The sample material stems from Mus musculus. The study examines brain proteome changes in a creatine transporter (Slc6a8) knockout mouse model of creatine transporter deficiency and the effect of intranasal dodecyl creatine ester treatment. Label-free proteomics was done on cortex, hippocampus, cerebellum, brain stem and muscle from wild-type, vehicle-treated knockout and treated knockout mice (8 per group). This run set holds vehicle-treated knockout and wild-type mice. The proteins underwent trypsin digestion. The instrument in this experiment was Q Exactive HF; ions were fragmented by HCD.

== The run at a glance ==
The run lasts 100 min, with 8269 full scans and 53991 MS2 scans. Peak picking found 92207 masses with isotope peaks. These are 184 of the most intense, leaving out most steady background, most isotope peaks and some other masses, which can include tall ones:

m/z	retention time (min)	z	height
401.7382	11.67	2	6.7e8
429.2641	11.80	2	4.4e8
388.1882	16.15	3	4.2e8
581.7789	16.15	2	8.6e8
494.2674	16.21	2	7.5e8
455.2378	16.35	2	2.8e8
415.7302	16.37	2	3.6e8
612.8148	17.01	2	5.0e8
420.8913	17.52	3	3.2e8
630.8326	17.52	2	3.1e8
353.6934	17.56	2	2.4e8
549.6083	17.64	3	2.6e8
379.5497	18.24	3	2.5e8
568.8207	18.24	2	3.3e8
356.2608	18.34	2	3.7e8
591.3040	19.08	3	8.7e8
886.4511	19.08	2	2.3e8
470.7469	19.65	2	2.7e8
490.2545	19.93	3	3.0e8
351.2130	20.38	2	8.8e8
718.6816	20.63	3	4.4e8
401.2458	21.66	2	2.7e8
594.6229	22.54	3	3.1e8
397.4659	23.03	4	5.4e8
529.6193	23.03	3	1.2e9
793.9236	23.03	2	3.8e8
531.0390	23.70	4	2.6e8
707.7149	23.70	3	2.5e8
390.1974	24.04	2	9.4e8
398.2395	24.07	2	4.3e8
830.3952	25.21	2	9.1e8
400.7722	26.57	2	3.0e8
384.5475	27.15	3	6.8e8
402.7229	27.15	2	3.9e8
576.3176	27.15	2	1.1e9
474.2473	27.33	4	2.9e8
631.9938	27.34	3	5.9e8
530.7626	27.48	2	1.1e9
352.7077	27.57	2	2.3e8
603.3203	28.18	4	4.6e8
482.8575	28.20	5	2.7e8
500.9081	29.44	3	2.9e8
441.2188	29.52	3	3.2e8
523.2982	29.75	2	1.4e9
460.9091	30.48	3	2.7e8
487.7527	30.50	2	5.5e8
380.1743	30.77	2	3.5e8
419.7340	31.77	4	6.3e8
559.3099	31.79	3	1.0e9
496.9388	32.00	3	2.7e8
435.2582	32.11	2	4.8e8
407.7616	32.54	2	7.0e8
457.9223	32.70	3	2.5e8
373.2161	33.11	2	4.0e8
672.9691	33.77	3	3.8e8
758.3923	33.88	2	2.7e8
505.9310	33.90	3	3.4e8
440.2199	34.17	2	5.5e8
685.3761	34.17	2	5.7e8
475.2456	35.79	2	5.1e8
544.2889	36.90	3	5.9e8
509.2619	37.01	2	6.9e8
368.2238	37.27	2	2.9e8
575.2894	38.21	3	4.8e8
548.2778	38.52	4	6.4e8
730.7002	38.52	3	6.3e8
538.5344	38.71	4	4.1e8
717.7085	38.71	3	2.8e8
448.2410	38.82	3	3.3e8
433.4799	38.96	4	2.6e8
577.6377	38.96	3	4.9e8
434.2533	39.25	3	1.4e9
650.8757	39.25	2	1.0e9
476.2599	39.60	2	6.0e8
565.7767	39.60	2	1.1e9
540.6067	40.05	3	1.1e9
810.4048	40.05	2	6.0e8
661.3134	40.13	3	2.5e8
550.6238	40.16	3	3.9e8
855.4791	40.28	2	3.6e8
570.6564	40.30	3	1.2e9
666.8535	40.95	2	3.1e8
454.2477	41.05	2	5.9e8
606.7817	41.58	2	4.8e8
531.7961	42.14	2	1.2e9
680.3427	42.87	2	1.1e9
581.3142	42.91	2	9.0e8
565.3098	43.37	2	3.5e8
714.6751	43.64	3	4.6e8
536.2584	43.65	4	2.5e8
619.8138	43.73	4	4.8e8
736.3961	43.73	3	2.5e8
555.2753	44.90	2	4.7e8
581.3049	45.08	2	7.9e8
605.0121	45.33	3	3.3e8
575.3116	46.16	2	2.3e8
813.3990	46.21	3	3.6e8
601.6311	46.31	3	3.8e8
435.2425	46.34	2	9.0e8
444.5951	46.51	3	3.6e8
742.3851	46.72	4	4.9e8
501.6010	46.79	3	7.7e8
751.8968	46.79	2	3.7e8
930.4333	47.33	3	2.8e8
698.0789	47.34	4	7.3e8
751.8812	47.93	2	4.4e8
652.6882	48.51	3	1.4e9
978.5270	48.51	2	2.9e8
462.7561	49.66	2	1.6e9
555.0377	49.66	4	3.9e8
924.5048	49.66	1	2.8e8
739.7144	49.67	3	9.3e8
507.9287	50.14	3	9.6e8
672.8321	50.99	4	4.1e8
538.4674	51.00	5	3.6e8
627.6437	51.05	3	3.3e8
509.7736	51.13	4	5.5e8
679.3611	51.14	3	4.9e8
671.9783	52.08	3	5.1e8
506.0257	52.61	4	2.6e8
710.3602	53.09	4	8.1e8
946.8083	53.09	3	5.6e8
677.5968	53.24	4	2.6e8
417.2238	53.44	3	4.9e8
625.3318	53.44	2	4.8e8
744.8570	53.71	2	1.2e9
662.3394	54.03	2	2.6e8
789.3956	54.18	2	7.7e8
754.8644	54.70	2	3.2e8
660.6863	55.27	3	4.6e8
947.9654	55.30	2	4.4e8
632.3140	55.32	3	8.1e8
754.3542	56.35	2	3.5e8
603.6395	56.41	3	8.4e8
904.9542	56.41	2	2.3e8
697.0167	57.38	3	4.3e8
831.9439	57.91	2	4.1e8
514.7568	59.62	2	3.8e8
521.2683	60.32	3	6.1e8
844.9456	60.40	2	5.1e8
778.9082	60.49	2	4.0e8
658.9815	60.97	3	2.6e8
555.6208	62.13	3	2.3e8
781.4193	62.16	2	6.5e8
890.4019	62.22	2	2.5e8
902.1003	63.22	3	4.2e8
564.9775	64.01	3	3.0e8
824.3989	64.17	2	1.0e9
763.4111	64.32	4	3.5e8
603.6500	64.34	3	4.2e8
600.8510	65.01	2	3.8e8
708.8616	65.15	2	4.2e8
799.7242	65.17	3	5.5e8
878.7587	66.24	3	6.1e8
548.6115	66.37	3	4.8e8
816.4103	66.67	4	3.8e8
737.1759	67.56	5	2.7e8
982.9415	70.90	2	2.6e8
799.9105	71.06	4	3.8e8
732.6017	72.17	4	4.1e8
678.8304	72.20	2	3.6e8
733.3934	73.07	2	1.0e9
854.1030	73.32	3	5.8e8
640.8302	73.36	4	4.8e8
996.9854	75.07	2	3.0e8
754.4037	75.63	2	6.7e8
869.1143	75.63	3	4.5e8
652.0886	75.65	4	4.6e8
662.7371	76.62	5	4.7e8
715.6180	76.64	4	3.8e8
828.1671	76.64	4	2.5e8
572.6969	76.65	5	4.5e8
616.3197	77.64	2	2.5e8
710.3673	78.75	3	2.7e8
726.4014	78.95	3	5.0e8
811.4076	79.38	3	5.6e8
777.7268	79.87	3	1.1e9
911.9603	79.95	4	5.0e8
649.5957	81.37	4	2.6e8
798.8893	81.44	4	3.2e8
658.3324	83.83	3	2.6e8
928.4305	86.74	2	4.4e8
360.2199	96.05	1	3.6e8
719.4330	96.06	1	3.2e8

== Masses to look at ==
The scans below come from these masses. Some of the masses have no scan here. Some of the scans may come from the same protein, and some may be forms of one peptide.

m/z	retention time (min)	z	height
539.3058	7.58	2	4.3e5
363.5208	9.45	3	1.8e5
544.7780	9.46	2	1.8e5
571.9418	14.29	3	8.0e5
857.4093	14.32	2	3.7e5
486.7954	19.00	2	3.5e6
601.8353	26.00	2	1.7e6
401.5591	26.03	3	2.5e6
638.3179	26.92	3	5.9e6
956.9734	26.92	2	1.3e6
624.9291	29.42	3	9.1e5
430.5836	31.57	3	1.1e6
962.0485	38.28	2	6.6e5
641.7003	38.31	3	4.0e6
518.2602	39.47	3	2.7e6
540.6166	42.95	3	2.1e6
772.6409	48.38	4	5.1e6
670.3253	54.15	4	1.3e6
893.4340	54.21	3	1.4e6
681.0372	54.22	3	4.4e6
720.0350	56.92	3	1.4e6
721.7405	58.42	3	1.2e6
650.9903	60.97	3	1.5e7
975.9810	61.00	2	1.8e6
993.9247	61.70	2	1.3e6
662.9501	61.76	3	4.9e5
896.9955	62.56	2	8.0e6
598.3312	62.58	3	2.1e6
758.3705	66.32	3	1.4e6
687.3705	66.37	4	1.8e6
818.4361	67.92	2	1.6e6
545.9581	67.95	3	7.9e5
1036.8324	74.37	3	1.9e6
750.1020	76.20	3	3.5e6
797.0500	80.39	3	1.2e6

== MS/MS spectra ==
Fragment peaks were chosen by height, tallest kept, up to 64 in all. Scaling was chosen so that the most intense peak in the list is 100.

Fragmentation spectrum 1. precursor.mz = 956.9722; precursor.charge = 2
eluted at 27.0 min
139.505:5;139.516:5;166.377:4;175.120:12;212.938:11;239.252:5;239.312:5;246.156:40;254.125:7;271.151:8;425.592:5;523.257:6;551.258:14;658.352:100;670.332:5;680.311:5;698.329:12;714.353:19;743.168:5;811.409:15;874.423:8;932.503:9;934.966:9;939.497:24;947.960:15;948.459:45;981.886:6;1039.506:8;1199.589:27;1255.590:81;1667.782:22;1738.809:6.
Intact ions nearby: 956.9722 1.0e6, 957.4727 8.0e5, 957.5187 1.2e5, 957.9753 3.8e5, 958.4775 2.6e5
Ion assignments: {"175.120": "y1 +R", "246.156": "y2 +A", "658.352": "y6", "874.423": "y8 +TD", "1199.589": "y11 +PVE", "271.151": "b2 +NR", "714.353": "b7", "811.409": "b8 +P", "1039.506": "b10 +VE", "1255.590": "b12 +TD", "1667.782": "b16", "1738.809": "b17 +A", "254.125": "b2-NH3", "947.960": "precursor-H2O²⁺", "948.459": "precursor-NH3²⁺"}
Assignment: NRVGTGEPVETDSPVEAR - 90%
Source protein: Titin (Ttn, A2ASS6)

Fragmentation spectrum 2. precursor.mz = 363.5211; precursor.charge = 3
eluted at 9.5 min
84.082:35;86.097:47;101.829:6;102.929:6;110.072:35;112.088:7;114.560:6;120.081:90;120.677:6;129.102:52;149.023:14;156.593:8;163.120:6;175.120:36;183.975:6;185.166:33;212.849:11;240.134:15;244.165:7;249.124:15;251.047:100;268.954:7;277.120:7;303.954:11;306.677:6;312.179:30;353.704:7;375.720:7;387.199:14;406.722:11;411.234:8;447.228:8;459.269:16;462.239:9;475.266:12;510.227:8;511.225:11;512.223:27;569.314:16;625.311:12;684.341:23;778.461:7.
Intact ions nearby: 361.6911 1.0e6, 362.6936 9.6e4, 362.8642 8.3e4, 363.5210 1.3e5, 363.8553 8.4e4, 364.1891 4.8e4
Ion assignments: {"175.120": "y1 +R", "312.179": "y2 +H", "156.593": "y2²⁺", "569.314": "y5 +GSI", "684.341": "y6 +D", "406.722": "y7²⁺ +K", "277.120": "b2 +FE", "462.239": "y8-H2O²⁺", "387.199": "b3-H2O", "249.124": "a2", "84.082": "immonium K-NH3", "86.097": "immonium L/I", "110.072": "immonium H", "112.088": "immonium R-NH3", "120.081": "immonium F"}
Assignment: FEKDGSIHR - 99%
Source protein: Titin (Ttn, A2ASS6)

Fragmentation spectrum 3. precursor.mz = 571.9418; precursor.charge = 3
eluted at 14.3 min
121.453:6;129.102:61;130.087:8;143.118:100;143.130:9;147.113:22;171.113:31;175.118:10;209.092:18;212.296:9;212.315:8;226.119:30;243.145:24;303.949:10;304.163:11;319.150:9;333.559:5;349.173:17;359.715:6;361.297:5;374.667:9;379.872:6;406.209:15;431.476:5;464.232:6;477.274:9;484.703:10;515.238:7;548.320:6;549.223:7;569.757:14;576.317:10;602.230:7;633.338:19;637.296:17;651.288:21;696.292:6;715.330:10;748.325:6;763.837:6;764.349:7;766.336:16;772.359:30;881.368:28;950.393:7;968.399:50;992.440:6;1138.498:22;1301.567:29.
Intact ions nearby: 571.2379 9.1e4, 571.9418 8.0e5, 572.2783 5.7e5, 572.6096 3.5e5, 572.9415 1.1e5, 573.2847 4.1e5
Ion assignments: {"147.113": "y1 +K", "349.173": "y3 +SD", "477.274": "y4 +K", "637.296": "y5 +C(+57.02)", "319.150": "y5²⁺", "766.336": "y6 +E", "881.368": "y7 +D", "968.399": "y8 +S", "484.703": "y8²⁺", "1138.498": "y10 +GI", "569.757": "y10²⁺", "1301.567": "y11 +Y", "651.288": "y11²⁺", "715.330": "y12²⁺ +K", "772.359": "y13²⁺ +N", "515.238": "y13³⁺", "171.113": "b2 +AV", "576.317": "b5 +NKY", "633.338": "b6 +G", "129.102": "y1-H2O", "130.087": "y1-NH3", "748.325": "y6-H2O", "374.667": "y6-H2O²⁺", "950.393": "y8-H2O", "763.837": "y13-NH3²⁺", "143.118": "a2", "548.320": "a5", "243.145": "internal-NK", "406.209": "internal-NKY"}
Assignment: AVNKYGISDEC(+57.02)KSDK - 99%
Source protein: Titin (Ttn, A2ASS6)

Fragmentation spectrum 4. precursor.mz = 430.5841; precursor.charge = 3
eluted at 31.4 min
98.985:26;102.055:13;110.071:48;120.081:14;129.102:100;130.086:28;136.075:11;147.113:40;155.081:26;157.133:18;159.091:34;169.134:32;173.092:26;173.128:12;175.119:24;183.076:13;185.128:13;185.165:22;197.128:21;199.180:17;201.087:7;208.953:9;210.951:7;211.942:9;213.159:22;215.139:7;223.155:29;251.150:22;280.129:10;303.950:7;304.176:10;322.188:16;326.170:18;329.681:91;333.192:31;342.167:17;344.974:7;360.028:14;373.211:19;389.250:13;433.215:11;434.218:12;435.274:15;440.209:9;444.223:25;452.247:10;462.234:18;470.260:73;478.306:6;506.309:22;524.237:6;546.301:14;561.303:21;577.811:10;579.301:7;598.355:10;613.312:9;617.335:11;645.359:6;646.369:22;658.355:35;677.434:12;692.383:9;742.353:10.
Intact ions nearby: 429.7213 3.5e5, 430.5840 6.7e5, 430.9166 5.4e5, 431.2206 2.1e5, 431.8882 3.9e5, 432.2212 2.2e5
Ion assignments: {"147.113": "y1 +K", "373.211": "y3 +PE", "470.260": "y4 +P", "598.355": "y5 +K", "251.150": "b2 +HI", "322.188": "b3 +A", "435.274": "b4 +I", "506.309": "b5 +A", "692.383": "b6 +W", "129.102": "y1-H2O", "130.086": "y1-NH3", "452.247": "y4-H2O", "304.176": "b3-H2O", "223.155": "a2", "102.055": "immonium E", "110.071": "immonium H", "159.091": "immonium W"}
Assignment: HIAIAWKPPEK - 99%
Source protein: Titin (Ttn, A2ASS6)

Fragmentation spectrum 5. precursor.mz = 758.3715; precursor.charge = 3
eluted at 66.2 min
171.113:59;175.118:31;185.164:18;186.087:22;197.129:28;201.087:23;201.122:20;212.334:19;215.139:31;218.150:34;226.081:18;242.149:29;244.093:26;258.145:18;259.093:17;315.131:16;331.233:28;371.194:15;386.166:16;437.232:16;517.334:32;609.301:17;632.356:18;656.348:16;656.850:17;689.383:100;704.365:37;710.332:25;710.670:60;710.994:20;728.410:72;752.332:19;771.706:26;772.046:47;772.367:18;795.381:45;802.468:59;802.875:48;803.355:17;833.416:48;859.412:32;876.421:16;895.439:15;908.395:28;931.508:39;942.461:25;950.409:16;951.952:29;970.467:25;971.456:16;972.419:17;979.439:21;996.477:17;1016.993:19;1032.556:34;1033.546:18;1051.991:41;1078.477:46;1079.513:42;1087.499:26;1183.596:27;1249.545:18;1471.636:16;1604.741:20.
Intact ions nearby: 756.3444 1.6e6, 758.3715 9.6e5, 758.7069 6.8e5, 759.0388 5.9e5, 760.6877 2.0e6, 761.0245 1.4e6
Ion assignments: {"218.150": "y2 +AK", "331.233": "y3 +L", "517.334": "y5 +SV", "632.356": "y6 +D", "689.383": "y7 +G", "802.468": "y8 +I", "931.508": "y9 +E", "1032.556": "y10 +T", "710.332": "y13²⁺ +SD(+21.98)Y", "1604.741": "y15 +GQ", "802.875": "y15²⁺", "859.412": "y16²⁺ +I", "951.952": "y18²⁺ +NA", "1051.991": "y20²⁺ +AE", "1087.499": "y21²⁺ +A", "171.113": "b2 +VA", "242.149": "b3 +A", "371.194": "b4 +E", "1078.477": "b11", "1471.636": "b14 +YTE", "201.122": "y2-NH3", "186.087": "internal-NA", "201.087": "internal-AE", "226.081": "internal-EN-H2O", "244.093": "internal-EN", "315.131": "internal-AEN", "386.166": "internal-AAEN"}
Assignment: VAAENAIGQSDYTEIGDSVLAK plus a sodium ion in place of a proton (+21.982 Da), site not determined - 90%
Source protein: Titin (Ttn, A2ASS6)

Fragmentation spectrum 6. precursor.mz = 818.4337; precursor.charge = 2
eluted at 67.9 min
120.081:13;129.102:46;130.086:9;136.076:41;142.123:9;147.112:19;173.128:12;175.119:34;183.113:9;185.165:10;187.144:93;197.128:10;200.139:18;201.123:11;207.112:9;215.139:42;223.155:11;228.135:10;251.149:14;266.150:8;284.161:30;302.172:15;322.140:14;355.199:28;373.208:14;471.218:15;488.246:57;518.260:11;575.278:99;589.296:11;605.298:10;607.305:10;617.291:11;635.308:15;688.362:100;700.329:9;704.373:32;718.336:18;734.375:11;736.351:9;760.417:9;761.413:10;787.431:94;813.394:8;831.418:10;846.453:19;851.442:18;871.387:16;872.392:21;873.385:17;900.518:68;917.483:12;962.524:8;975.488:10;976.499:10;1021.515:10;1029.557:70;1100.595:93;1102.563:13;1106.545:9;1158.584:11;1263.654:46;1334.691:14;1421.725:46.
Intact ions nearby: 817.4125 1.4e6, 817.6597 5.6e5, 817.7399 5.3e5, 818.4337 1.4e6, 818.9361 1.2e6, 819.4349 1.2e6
Ion assignments: {"175.119": "y1 +R", "488.246": "y4 +PSE", "575.278": "y5 +S", "688.362": "y6 +I", "787.431": "y7 +V", "900.518": "y8 +L", "1029.557": "y9 +E", "1100.595": "y10 +A", "1263.654": "y11 +Y", "1334.691": "y12 +A", "1421.725": "y13 +S", "215.139": "b2 +TI", "302.172": "b3 +S", "373.208": "b4 +A", "607.305": "b6 +YA", "736.351": "b7 +E", "471.218": "y4-NH3", "197.128": "b2-H2O", "284.161": "b3-H2O", "355.199": "b4-H2O", "518.260": "b5-H2O", "589.296": "b6-H2O", "718.336": "b7-H2O", "831.418": "b8-H2O", "187.144": "a2", "173.128": "internal-IS-CO", "183.113": "internal-IS-H2O", "201.123": "internal-IS", "322.140": "internal-SAY", "136.076": "immonium Y"}
Assignment: TISAYAELVISPSER - 99%
Source protein: Titin (Ttn, A2ASS6)

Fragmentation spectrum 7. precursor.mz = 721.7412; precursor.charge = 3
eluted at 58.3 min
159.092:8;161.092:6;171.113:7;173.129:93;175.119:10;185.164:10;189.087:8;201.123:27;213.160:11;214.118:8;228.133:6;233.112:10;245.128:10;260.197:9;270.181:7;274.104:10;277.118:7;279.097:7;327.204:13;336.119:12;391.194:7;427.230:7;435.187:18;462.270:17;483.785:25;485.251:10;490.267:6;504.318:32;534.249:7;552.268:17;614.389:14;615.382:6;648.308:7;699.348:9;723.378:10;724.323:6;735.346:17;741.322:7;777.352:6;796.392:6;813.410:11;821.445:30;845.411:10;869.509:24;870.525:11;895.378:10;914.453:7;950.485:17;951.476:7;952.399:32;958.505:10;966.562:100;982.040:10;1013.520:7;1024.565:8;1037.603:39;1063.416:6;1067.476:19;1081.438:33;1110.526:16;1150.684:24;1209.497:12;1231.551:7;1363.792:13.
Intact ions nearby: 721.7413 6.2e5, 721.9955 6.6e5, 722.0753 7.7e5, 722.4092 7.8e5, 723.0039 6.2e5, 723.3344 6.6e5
Ion assignments: {"260.197": "y2 +LK", "614.389": "y5 +PKE", "869.509": "y8 +PSA", "966.562": "y9 +P", "483.785": "y9²⁺", "1037.603": "y10 +A", "1150.684": "y11 +I", "1363.792": "y13 +NV", "982.040": "y19²⁺", "201.123": "b2 +SI", "914.453": "b9", "1013.520": "b10 +V", "173.129": "a2", "185.164": "internal-VI-CO", "213.160": "internal-VI", "214.118": "internal-NV", "228.133": "internal-IN", "274.104": "internal-SGE", "327.204": "internal-INV", "427.230": "internal-NVNV"}
Assignment: SISGEINVNVIAPPSAPKELK - 90%
Source protein: Titin (Ttn, A2ASS6)

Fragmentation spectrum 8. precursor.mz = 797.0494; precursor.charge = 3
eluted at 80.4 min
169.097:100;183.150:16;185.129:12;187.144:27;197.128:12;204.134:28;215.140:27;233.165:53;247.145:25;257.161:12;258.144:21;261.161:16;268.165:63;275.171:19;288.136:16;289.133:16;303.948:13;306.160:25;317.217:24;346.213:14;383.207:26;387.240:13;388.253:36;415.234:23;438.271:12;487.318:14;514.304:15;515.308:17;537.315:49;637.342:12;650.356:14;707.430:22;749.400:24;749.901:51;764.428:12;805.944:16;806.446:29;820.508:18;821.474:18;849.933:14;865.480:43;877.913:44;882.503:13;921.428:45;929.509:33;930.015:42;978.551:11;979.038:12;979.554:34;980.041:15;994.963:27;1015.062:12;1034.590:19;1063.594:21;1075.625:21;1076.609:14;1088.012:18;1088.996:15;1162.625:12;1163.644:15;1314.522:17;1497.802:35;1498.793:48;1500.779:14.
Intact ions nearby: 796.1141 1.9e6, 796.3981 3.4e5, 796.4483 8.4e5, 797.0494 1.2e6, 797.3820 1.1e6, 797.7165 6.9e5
Ion assignments: {"275.171": "y2 +QK", "388.253": "y3 +I", "487.318": "y4 +V", "764.428": "y6 +NY", "865.480": "y7 +T", "978.551": "y8 +I", "1075.625": "y9 +P", "1162.625": "y10 +S", "877.913": "y16²⁺", "921.428": "y17²⁺ +S", "994.963": "y18²⁺ +F", "1088.012": "y19²⁺ +W", "215.140": "b2 +LT", "1314.522": "b12", "257.161": "y2-H2O", "258.144": "y2-NH3", "197.128": "b2-H2O", "383.207": "b3-H2O", "187.144": "a2"}
Assignment: LTWFSPEDDGGSPITNYVIQK, carrying a sodium ion in place of a proton (+21.982 Da) at an undetermined site - 90%
Source protein: Titin (Ttn, A2ASS6)

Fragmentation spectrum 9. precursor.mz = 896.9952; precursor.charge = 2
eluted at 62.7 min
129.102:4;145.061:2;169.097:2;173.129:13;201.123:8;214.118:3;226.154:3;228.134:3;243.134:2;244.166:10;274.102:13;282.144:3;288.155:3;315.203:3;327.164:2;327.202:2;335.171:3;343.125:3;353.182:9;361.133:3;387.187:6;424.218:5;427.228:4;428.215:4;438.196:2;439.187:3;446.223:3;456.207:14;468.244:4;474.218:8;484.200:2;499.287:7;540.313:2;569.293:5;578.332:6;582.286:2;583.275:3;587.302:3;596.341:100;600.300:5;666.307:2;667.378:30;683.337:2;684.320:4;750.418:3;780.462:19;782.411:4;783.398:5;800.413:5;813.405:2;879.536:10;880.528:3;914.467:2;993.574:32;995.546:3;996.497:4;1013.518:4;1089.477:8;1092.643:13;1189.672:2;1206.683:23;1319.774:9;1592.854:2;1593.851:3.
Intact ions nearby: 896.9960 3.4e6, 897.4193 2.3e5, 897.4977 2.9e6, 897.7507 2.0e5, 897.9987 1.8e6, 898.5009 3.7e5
Relative to scan 7, the neutral mass is about 370.23 Da lighter. Recurring here: scan 7's b2, b9 and b10. Shifted by that mass: that scan's y5 to 244.166 (y2 here), y8 to 499.287 (y5 here), y9 to 596.341 (y6 here), y10 to 667.378 (y7 here), y11 to 780.462 (y8 here).
Ion assignments: {"244.166": "y2 +PK", "315.203": "y3 +A", "499.287": "y5 +PS", "596.341": "y6 +P", "667.378": "y7 +A", "780.462": "y8 +I", "879.536": "y9 +V", "993.574": "y10 +N", "1092.643": "y11 +V", "1206.683": "y12 +N", "1319.774": "y13 +I", "1592.854": "y16 +SGE", "201.123": "b2 +SI", "288.155": "b3 +S", "474.218": "b5 +GE", "587.302": "b6 +I", "800.413": "b8 +NV", "914.467": "b9 +N", "1013.518": "b10 +V", "129.102": "y1-H2O", "226.154": "y2-H2O", "578.332": "y6-H2O", "1189.672": "y12-NH3", "327.164": "b4-H2O", "456.207": "b5-H2O", "569.293": "b6-H2O", "683.337": "b7-H2O", "684.320": "b7-NH3", "782.411": "b8-H2O", "783.398": "b8-NH3", "996.497": "b10-NH3", "173.129": "a2", "446.223": "a5", "145.061": "internal-SG", "169.097": "internal-AP", "214.118": "internal-NV", "228.134": "internal-IN", "243.134": "internal-EI", "274.102": "internal-SGE", "282.144": "internal-PPS", "327.202": "internal-INV", "353.182": "internal-APPS", "387.187": "internal-ISGE", "427.228": "internal-NVNV", "1593.851": "y16+i"}
Assignment: SISGEINVNVIAPPSAPK - 99%
Source protein: Titin (Ttn, A2ASS6)

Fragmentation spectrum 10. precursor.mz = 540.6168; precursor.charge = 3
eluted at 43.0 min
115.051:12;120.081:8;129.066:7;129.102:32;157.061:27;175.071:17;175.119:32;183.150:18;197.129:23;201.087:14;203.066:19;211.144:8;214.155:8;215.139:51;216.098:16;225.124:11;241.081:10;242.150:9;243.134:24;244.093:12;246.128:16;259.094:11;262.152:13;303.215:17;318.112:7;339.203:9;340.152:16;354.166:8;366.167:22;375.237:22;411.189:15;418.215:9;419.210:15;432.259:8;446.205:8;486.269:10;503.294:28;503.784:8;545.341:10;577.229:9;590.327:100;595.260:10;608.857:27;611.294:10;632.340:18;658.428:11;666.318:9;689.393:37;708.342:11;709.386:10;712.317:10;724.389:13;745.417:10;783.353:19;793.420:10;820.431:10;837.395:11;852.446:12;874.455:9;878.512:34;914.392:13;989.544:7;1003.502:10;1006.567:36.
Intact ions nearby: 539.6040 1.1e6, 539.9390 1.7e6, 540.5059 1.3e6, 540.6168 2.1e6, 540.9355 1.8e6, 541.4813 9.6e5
Ion assignments: {"175.119": "y1 +R", "303.215": "y2 +K", "432.259": "y3 +E", "545.341": "y4 +I", "658.428": "y5 +I", "878.512": "y7 +GY", "1006.567": "y8 +Q", "503.784": "y8²⁺", "608.857": "y10²⁺ +PI", "709.386": "y13²⁺ +GGS", "203.066": "b2 +SD", "989.544": "y8-NH3", "175.071": "a2", "339.203": "internal-PIQ"}
Assignment: SDGGSPIQGYIIEKR - 99%
Source protein: Titin (Ttn, A2ASS6)

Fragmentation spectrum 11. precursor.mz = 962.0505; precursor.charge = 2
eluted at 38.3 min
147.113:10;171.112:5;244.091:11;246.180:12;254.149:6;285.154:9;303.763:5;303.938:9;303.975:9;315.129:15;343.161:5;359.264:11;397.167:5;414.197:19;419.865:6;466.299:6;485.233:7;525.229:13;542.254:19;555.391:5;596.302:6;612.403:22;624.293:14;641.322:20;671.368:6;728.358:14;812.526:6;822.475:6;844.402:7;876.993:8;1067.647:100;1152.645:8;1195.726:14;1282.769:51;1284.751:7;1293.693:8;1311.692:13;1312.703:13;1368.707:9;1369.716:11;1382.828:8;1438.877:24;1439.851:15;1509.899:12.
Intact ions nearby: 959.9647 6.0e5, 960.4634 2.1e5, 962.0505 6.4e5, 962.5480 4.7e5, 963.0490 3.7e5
Ion assignments: {"147.113": "y1 +K", "246.180": "y2 +V", "359.264": "y3 +I", "555.391": "y5 +PV", "612.403": "y6 +G", "812.526": "y8 +TV", "1067.647": "y11 +PSA", "1195.726": "y12 +K", "1282.769": "y13 +S", "1438.877": "y15 +GV", "1509.899": "y16 +A", "876.993": "y18²⁺ +NE", "171.112": "b2 +AV", "285.154": "b3 +N", "414.197": "b4 +E", "485.233": "b5 +A", "542.254": "b6 +G", "641.322": "b7 +V", "728.358": "b8 +S", "1311.692": "b14", "1368.707": "b15 +G", "397.167": "b4-NH3", "525.229": "b6-NH3", "624.293": "b7-NH3", "1293.693": "b14-H2O", "244.091": "internal-NE", "254.149": "internal-VGP", "315.129": "internal-NEA", "343.161": "internal-VNE", "1312.703": "b14+i", "1369.716": "b15+i"}
Assignment: AVNEAGVSKPSATVGPVIVK - 99%
Source protein: Titin (Ttn, A2ASS6)

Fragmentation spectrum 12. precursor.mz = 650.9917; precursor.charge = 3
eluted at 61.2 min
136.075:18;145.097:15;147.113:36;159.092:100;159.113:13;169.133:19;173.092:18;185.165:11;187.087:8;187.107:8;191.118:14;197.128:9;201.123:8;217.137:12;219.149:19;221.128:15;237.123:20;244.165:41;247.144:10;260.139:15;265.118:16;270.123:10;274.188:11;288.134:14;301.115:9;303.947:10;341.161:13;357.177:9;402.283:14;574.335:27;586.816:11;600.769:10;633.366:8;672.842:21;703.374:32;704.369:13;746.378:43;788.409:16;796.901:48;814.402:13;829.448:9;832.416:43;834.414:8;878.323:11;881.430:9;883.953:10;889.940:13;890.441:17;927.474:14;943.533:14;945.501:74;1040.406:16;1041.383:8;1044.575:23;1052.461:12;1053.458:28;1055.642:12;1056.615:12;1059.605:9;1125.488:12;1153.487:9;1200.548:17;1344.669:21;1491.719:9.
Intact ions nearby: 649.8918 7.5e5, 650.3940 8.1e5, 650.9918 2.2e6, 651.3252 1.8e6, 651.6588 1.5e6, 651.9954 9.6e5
Ion assignments: {"147.113": "y1 +K", "402.283": "y3 +RV", "574.335": "y5 +GD", "703.374": "y6 +E", "832.416": "y7 +E", "945.501": "y8 +L", "1044.575": "y9 +V", "586.816": "y10²⁺ +Q", "1344.669": "y12 +GD", "672.842": "y12²⁺", "746.378": "y13²⁺ +F", "796.901": "y14²⁺ +T", "889.940": "y15²⁺ +W", "173.092": "b2 +AT", "814.402": "y7-H2O", "881.430": "y15-NH3²⁺", "341.161": "b3-H2O", "145.097": "a2", "260.139": "internal-TW-CO", "270.123": "internal-TW-H2O", "288.134": "internal-TW", "301.115": "internal-GDQ", "159.092": "immonium W", "890.441": "y15²⁺+i"}
Assignment: ATWTFGDQVLEEGDRVK - 99%
Source protein: Titin (Ttn, A2ASS6)

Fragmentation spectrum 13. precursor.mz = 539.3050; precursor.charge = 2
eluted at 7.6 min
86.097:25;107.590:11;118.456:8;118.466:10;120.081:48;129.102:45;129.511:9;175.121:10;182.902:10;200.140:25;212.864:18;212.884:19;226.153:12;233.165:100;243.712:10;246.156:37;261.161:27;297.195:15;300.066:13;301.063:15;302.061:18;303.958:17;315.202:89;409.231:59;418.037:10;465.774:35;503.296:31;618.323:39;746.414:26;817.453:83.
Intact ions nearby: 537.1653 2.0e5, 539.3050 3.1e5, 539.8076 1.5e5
Ion assignments: {"175.121": "y1 +R", "246.156": "y2 +A", "503.296": "y4 +KE", "618.323": "y5 +D", "746.414": "y6 +K", "817.453": "y7 +A", "409.231": "y7²⁺", "465.774": "y8²⁺ +I", "261.161": "b2 +FI", "233.165": "a2", "200.140": "internal-AK", "86.097": "immonium L/I", "120.081": "immonium F"}
Assignment: FIAKDKEAR - 99%
Source protein: Titin (Ttn, A2ASS6)

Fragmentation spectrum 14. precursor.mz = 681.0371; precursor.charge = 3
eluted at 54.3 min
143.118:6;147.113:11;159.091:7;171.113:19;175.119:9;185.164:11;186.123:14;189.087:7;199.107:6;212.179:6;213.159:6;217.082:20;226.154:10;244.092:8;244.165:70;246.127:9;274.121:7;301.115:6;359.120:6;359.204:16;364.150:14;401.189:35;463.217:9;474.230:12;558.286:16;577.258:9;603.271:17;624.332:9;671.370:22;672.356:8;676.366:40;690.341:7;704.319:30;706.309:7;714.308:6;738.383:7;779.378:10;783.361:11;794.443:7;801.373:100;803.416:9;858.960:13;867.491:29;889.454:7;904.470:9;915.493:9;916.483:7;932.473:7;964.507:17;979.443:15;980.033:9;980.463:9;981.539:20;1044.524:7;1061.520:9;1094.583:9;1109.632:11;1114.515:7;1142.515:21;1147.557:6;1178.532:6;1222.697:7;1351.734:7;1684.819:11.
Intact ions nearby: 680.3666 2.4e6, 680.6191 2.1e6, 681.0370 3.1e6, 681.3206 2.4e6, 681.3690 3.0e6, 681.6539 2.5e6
Ion assignments: {"147.113": "y1 +K", "244.165": "y2 +P", "558.286": "y5 +AQD", "671.370": "y6 +I", "867.491": "y8 +PV", "981.539": "y9 +N", "1109.632": "y10 +K", "1222.697": "y11 +L", "1351.734": "y12 +E", "624.332": "y17³⁺", "964.507": "y18²⁺ +G", "171.113": "b2 +IG", "577.258": "b6", "690.341": "b7 +I", "932.473": "b9 +EL", "226.154": "y2-H2O", "801.373": "b8-H2O", "143.118": "a2", "904.470": "a9", "185.164": "internal-VI-CO", "213.159": "internal-VI", "244.092": "internal-QD", "301.115": "internal-GGGE"}
Assignment: IGGGEYIELKNPVIAQDPK - 99%
Source protein: Titin (Ttn, A2ASS6)
Likely co-fragmented peptide: SEFVWSKDYVPTEDSPR (3+, m/z 681.32): y1 175.119, b2 217.082, y3 359.204, b3 364.150, b4 463.217, y4 474.230, y5 603.271, y6 704.319, b8 979.443, b9 1142.515, y10 1178.532

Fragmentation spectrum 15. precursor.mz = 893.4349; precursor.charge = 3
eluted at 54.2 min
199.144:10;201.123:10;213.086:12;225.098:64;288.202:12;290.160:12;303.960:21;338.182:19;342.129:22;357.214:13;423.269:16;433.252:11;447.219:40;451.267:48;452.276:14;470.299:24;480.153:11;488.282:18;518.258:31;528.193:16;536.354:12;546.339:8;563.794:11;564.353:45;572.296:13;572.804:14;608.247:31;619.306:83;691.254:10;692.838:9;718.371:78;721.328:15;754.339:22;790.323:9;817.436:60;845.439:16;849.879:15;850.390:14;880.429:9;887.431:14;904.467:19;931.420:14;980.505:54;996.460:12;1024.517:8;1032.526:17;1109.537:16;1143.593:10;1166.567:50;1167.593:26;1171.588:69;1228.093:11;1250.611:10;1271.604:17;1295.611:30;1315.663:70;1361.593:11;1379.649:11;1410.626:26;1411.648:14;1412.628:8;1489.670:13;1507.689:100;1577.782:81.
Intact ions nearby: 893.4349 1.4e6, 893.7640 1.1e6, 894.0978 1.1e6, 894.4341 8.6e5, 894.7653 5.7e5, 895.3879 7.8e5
Ion assignments: {"447.219": "y4", "518.258": "y5 +A", "619.306": "y6 +T", "718.371": "y7 +V", "817.436": "y8 +V", "980.505": "y9 +Y", "1109.537": "y10 +E", "1166.567": "y11 +G", "1295.611": "y12 +E", "1410.626": "y13 +D", "1507.689": "y14 +P", "754.339": "y14²⁺", "225.098": "b2 +HS", "338.182": "b3 +L", "451.267": "b4 +I", "564.353": "b5 +I", "1024.517": "b9", "1171.588": "b10 +F", "849.879": "b15²⁺", "931.420": "b16²⁺ +Y", "1489.670": "y14-H2O", "433.252": "b4-H2O", "546.339": "b5-H2O", "1250.611": "b11-H2O", "423.269": "a4", "536.354": "a5", "1143.593": "a10", "887.431": "precursor-H2O³⁺", "199.144": "internal-VV", "201.123": "internal-SL", "213.086": "internal-PD", "342.129": "internal-PDE", "357.214": "internal-IKD", "470.299": "internal-IIKD", "480.153": "internal-DC(+57.02)GF", "528.193": "internal-PDEGE", "691.254": "internal-PDEGEY"}
Assignment: HSLIIKDC(+57.02)GFPDEGEYVVTAGQDK - 99%
Source protein: Titin (Ttn, A2ASS6)

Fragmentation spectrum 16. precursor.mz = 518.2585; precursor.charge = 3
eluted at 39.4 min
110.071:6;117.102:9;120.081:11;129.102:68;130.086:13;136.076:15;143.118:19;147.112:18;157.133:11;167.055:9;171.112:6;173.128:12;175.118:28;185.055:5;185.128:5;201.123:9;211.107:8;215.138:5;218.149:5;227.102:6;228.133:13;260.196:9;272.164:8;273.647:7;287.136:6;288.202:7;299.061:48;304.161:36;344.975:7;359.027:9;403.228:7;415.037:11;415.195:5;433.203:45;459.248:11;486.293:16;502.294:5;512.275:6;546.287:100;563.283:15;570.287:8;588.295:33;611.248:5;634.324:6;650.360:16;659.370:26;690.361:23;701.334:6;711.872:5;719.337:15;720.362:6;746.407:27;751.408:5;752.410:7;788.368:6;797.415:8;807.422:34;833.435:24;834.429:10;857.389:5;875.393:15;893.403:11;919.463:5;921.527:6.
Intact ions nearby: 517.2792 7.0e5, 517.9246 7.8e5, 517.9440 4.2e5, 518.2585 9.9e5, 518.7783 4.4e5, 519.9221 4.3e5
Ion assignments: {"175.118": "y1 +R", "304.161": "y2 +E", "403.228": "y3 +V", "502.294": "y4 +V", "287.136": "y2-NH3", "136.076": "immonium Y"}
Assignment: DDGGSKITNYVVER - 90%
Source protein: Titin (Ttn, A2ASS6)

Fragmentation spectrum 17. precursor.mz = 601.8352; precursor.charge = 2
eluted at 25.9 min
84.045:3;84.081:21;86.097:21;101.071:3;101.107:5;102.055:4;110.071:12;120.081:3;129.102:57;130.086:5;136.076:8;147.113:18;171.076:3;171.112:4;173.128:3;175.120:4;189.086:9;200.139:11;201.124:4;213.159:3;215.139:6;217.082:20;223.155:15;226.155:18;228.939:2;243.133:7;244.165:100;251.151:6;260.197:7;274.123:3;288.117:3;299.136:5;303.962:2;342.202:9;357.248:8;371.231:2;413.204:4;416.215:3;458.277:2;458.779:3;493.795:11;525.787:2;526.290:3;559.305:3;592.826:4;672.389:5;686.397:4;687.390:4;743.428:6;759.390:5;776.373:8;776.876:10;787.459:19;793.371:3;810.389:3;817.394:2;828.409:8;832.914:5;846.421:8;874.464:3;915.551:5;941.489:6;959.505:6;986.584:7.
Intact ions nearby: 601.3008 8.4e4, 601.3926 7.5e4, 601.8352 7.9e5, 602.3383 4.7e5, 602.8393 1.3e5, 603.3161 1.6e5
Ion assignments: {"147.113": "y1 +K", "244.165": "y2 +P", "357.248": "y3 +I", "686.397": "y6 +ELS", "787.459": "y7 +T", "915.551": "y8 +K", "458.277": "y8²⁺", "986.584": "y9 +A", "493.795": "y9²⁺", "217.082": "b2 +SE", "288.117": "b3 +A", "416.215": "b4 +K", "759.390": "b7 +TEL", "846.421": "b8 +S", "959.505": "b9 +I", "129.102": "y1-H2O", "130.086": "y1-NH3", "226.155": "y2-H2O", "828.409": "b8-H2O", "941.489": "b9-H2O", "189.086": "a2", "592.826": "precursor-H2O²⁺", "173.128": "internal-LS-CO", "200.139": "internal-AK", "201.124": "internal-LS", "215.139": "internal-EL-CO", "243.133": "internal-EL", "84.045": "immonium E-H2O", "84.081": "immonium K-NH3", "86.097": "immonium L/I", "101.107": "immonium K", "102.055": "immonium E"}
Assignment: SEAKTELSIPK - 99%
Source protein: Titin (Ttn, A2ASS6)

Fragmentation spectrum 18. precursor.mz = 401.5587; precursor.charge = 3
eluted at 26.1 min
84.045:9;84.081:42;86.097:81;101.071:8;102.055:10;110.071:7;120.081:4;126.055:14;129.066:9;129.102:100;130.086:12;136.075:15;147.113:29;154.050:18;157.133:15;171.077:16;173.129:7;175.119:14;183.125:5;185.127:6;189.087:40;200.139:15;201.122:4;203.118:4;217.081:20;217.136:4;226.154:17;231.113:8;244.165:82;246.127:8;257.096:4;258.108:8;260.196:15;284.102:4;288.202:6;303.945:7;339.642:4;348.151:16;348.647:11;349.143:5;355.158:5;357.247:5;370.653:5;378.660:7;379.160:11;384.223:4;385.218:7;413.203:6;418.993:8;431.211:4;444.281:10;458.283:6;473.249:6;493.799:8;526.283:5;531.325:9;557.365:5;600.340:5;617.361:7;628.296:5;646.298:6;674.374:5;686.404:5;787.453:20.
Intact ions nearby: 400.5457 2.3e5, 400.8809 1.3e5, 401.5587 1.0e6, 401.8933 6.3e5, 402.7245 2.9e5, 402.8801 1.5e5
The same neutral mass as scan 17, in a different charge state and at about the same time. Shared peaks include that scan's b2, y1, y2, y3, y6, y7, y8²⁺ and y9²⁺.
Ion assignments: {"147.113": "y1 +K", "244.165": "y2 +P", "357.247": "y3 +I", "444.281": "y4 +S", "557.365": "y5 +L", "686.404": "y6 +E", "787.453": "y7 +T", "458.283": "y8²⁺ +K", "493.799": "y9²⁺ +A", "217.081": "b2 +SE", "646.298": "b6", "129.102": "y1-H2O", "130.086": "y1-NH3", "226.154": "y2-H2O", "628.296": "b6-H2O", "189.087": "a2", "431.211": "internal-TELS", "84.045": "immonium E-H2O", "84.081": "immonium K-NH3", "86.097": "immonium L/I", "102.055": "immonium E"}
Assignment: SEAKTELSIPK - 99%
Source protein: Titin (Ttn, A2ASS6)

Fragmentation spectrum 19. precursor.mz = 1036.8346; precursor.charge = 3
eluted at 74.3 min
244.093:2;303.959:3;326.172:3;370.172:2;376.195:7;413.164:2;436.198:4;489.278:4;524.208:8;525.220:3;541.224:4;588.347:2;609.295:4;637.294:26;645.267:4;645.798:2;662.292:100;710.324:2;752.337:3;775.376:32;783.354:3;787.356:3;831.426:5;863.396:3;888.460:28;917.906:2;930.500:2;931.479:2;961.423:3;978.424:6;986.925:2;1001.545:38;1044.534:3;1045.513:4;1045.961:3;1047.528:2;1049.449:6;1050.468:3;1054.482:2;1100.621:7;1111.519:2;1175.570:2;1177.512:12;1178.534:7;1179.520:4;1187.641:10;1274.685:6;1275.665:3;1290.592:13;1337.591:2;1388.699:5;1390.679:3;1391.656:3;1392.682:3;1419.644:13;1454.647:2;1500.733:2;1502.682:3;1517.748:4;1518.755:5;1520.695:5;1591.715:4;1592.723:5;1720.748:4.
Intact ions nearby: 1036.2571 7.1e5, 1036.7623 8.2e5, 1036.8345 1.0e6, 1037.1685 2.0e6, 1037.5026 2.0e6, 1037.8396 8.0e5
Ion assignments: {"436.198": "y3 +C(+57.02)TR", "662.292": "y5 +PE", "775.376": "y6 +I", "888.460": "y7 +I", "1001.545": "y8 +I", "1100.621": "y9 +V", "1187.641": "y10 +S", "1274.685": "y11 +S", "1388.699": "y12 +N", "1517.748": "y13 +E", "524.208": "b5", "637.294": "b6 +I", "863.396": "b8 +PE", "978.424": "b9 +D", "1049.449": "b10 +A", "525.220": "b10²⁺", "1177.512": "b11 +Q", "1290.592": "b12 +L", "645.798": "b12²⁺", "1419.644": "b13 +E", "710.324": "b13²⁺", "1520.695": "b14 +T", "1591.715": "b15 +A", "1720.748": "b16 +E", "917.906": "b17²⁺ +N", "961.423": "b18²⁺ +S", "1054.482": "b20²⁺ +SV", "645.267": "y5-NH3", "1500.733": "y13-NH3", "1502.682": "b14-H2O", "752.337": "b14-NH3²⁺", "787.356": "b15-H2O²⁺", "1045.961": "b20-NH3²⁺", "609.295": "a6", "244.093": "internal-EN", "326.172": "internal-DIP", "413.164": "internal-PEDA", "541.224": "internal-PEDAQ", "1518.755": "y13+i", "1592.723": "b15+i"}
Assignment: DGVHDIPEDAQLETAENSSVIIIPEC(+57.02)TR - 99%
Source protein: Titin (Ttn, A2ASS6)

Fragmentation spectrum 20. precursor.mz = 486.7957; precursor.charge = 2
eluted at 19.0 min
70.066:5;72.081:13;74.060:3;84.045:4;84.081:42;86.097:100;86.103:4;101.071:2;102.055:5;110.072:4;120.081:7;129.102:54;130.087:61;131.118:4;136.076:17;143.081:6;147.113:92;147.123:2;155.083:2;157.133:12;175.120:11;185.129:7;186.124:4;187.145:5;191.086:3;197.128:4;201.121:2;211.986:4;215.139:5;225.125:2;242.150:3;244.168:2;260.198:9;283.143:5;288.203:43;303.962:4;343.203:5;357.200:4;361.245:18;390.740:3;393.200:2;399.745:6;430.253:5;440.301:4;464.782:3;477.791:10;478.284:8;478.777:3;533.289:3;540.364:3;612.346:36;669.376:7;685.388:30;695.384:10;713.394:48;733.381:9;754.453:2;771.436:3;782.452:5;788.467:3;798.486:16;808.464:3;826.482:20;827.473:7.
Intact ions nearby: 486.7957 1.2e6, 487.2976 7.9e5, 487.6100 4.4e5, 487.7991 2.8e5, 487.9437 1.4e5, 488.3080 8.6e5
Ion assignments: {"147.113": "y1 +K", "260.198": "y2 +I", "361.245": "y3 +T", "533.289": "y5 +GD", "788.467": "y7 +VR", "430.253": "y8²⁺ +A", "185.129": "b2 +LA", "440.301": "b4 +VR", "612.346": "b6 +GD", "713.394": "b7 +T", "357.200": "b7²⁺", "826.482": "b8 +I", "129.102": "y1-H2O", "130.087": "y1-NH3", "771.436": "y7-NH3", "695.384": "b7-H2O", "808.464": "b8-H2O", "157.133": "a2", "798.486": "a8", "477.791": "precursor-H2O²⁺", "478.284": "precursor-NH3²⁺", "187.145": "internal-TI-CO", "197.128": "internal-TI-H2O", "215.139": "internal-TI", "72.081": "immonium V", "74.060": "immonium T", "84.081": "immonium K-NH3", "86.097": "immonium L/I"}
Assignment: LAVRGDTIK - 99%
Source protein: Titin (Ttn, A2ASS6)

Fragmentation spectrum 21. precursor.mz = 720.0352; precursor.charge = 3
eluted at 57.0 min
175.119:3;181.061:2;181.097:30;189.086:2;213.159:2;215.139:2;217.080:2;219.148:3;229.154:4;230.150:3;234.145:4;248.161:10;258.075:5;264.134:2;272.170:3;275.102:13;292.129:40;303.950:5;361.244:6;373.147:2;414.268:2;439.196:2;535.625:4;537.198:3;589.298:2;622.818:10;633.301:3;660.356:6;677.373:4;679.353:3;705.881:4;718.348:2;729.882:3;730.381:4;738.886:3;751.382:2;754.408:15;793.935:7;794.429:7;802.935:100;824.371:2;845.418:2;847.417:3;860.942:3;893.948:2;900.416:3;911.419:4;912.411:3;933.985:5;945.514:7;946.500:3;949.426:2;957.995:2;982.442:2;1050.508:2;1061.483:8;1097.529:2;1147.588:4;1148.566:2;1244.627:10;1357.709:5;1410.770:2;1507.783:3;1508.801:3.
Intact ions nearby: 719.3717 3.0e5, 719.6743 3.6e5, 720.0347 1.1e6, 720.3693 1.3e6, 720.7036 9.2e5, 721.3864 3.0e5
Ion assignments: {"248.161": "y2 +TK", "361.244": "y3 +I", "660.356": "y6 +PSD", "677.373": "y12²⁺", "1410.770": "y13 +G", "705.881": "y13²⁺", "754.408": "y14²⁺ +P", "802.935": "y15²⁺ +P", "933.985": "y17²⁺ +FD", "292.129": "b2 +YQ", "439.196": "b3 +F", "230.150": "y2-H2O", "793.935": "y15-H2O²⁺", "794.429": "y15-NH3²⁺", "275.102": "b2-NH3", "537.198": "b4-NH3", "982.442": "b9-NH3", "264.134": "a2", "215.139": "internal-IT"}
Assignment: YQFDPPGPPTRLEPSDITK - 99%
Source protein: Titin (Ttn, A2ASS6)

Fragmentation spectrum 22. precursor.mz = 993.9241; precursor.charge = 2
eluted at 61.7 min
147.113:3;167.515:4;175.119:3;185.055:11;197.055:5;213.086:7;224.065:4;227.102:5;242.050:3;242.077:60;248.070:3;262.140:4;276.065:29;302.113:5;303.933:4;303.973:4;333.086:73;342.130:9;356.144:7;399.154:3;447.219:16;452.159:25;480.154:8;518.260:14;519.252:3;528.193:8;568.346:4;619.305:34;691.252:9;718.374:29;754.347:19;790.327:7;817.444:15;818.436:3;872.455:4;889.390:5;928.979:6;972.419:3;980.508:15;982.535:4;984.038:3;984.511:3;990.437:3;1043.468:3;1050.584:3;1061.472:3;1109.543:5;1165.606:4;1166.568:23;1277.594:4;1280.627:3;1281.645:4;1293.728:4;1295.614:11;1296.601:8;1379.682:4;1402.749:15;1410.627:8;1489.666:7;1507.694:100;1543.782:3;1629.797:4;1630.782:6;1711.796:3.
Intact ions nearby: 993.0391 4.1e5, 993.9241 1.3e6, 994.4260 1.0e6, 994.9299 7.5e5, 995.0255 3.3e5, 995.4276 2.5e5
Compared with scan 15, this peptide measures about 691.45 Da lighter. Recurring here: that scan's y8, y9, y10, y11, y12, y13, y14 and y14²⁺.
Ion assignments: {"147.113": "y1 +K", "262.140": "y2 +D", "447.219": "y4 +GQ", "518.260": "y5 +A", "619.305": "y6 +T", "718.374": "y7 +V", "817.444": "y8 +V", "980.508": "y9 +Y", "1109.543": "y10 +E", "1166.568": "y11 +G", "1295.614": "y12 +E", "1410.627": "y13 +D", "1507.694": "y14 +P", "754.347": "y14²⁺", "1711.796": "y16 +GF", "276.065": "b2 +DC(+57.02)", "333.086": "b3 +G", "480.154": "b4 +F", "1277.594": "y12-H2O", "1489.666": "y14-H2O", "248.070": "a2", "452.159": "a4", "213.086": "internal-PD", "342.130": "internal-PDE", "399.154": "internal-PDEG", "528.193": "internal-PDEGE"}
Assignment: DC(+57.02)GFPDEGEYVVTAGQDK - 99%
Source protein: Titin (Ttn, A2ASS6)

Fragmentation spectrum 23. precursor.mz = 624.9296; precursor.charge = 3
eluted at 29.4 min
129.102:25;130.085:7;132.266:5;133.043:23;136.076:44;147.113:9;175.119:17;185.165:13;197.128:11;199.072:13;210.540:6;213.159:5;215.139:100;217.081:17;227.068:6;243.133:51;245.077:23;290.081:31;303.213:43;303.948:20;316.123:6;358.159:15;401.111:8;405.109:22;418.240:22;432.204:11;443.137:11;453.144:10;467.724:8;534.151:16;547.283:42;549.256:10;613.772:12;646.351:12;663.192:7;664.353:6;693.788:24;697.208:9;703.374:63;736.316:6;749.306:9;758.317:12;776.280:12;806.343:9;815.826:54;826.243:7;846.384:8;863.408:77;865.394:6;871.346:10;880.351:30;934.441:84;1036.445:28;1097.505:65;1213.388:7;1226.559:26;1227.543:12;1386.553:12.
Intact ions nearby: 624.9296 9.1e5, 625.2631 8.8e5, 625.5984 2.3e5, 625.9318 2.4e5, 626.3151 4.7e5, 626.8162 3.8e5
Ion assignments: {"147.113": "y1 +K", "303.213": "y2 +R", "418.240": "y3 +D", "547.283": "y4 +E", "646.351": "y5 +V", "703.374": "y6 +G", "863.408": "y7 +C(+57.02)", "432.204": "y7²⁺", "934.441": "y8 +A", "467.724": "y8²⁺", "1097.505": "y9 +Y", "549.256": "y9²⁺", "613.772": "y10²⁺ +E", "693.788": "y11²⁺ +C(+57.02)", "758.317": "y12²⁺ +E", "815.826": "y13²⁺ +D", "880.351": "y14²⁺ +E", "243.133": "b2 +LE", "358.159": "b3 +D", "776.280": "b6 +EC(+57.02)E", "129.102": "y1-H2O", "130.085": "y1-NH3", "846.384": "y7-NH3", "749.306": "y12-H2O²⁺", "871.346": "y14-H2O²⁺", "215.139": "a2", "217.081": "internal-ED-CO", "227.068": "internal-ED-H2O", "245.077": "internal-ED", "290.081": "internal-EC(+57.02)", "405.109": "internal-DEC(+57.02)", "453.144": "internal-C(+57.02)EY", "534.151": "internal-EDEC(+57.02)", "133.043": "immonium C(cam)", "136.076": "immonium Y"}
Assignment: LEDEC(+57.02)EYAC(+57.02)GVEDRK - 99%
Source protein: Titin (Ttn, A2ASS6)

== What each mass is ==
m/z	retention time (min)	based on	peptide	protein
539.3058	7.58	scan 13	FIAKDKEAR	Ttn
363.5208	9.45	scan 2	FEKDGSIHR	Ttn
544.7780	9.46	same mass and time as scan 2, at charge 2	FEKDGSIHR	Ttn
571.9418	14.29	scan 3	AVNKYGISDEC(+57.02)KSDK	Ttn
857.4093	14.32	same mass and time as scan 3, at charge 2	AVNKYGISDEC(+57.02)KSDK	Ttn
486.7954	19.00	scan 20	LAVRGDTIK	Ttn
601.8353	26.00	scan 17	SEAKTELSIPK	Ttn
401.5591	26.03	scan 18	SEAKTELSIPK	Ttn
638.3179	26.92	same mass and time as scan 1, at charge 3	NRVGTGEPVETDSPVEAR	Ttn
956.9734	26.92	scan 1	NRVGTGEPVETDSPVEAR	Ttn
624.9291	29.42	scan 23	LEDEC(+57.02)EYAC(+57.02)GVEDRK	Ttn
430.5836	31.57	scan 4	HIAIAWKPPEK	Ttn
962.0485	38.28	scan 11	AVNEAGVSKPSATVGPVIVK	Ttn
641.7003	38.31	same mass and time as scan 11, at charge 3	AVNEAGVSKPSATVGPVIVK	Ttn
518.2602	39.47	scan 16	DDGGSKITNYVVER	Ttn
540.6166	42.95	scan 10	SDGGSPIQGYIIEKR	Ttn
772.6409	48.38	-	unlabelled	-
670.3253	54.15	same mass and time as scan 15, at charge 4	HSLIIKDC(+57.02)GFPDEGEYVVTAGQDK	Ttn
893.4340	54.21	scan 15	HSLIIKDC(+57.02)GFPDEGEYVVTAGQDK	Ttn
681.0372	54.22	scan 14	IGGGEYIELKNPVIAQDPK	Ttn
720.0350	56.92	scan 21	YQFDPPGPPTRLEPSDITK	Ttn
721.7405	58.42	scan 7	SISGEINVNVIAPPSAPKELK	Ttn
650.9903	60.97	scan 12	ATWTFGDQVLEEGDRVK	Ttn
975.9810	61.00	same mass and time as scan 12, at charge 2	ATWTFGDQVLEEGDRVK	Ttn
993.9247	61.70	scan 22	DC(+57.02)GFPDEGEYVVTAGQDK	Ttn
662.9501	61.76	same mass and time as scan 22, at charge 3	DC(+57.02)GFPDEGEYVVTAGQDK	Ttn
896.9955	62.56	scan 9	SISGEINVNVIAPPSAPK	Ttn
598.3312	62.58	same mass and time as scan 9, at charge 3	SISGEINVNVIAPPSAPK	Ttn
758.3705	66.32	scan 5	VAAENAIGQSDYTEIGDSVLAK + a sodium ion in place of a proton (+21.982 Da) (site open)	Ttn
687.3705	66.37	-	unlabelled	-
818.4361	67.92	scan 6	TISAYAELVISPSER	Ttn
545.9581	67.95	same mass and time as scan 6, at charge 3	TISAYAELVISPSER	Ttn
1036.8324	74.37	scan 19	DGVHDIPEDAQLETAENSSVIIIPEC(+57.02)TR	Ttn
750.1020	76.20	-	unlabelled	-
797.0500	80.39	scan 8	LTWFSPEDDGGSPITNYVIQK, carrying a sodium ion in place of a proton (+21.982 Da) at an undetermined site	Ttn

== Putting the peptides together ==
- Scans 1, 2, 3, 4, 5, 6, 7, 8, 9, 10, 11, 12, 13, 14, 15, 16, 17, 18, 19, 20, 21, 22 and 23: 22 peptides of Titin (Ttn, A2ASS6). These scans cover residues 14577-14600, 14659-14667, 14675-14689, 14772-14780, 14957-14974, 15215-15231, 15234-15248, 15264-15284, 15598-15611, 15667-15685, 15946-15967, 16089-16099, 16348-16366, 17109-17123, 17190-17198, 17245-17255, 17364-17378, 17645-17672, 17882-17901 and 18424-18444 of its 35213 residues.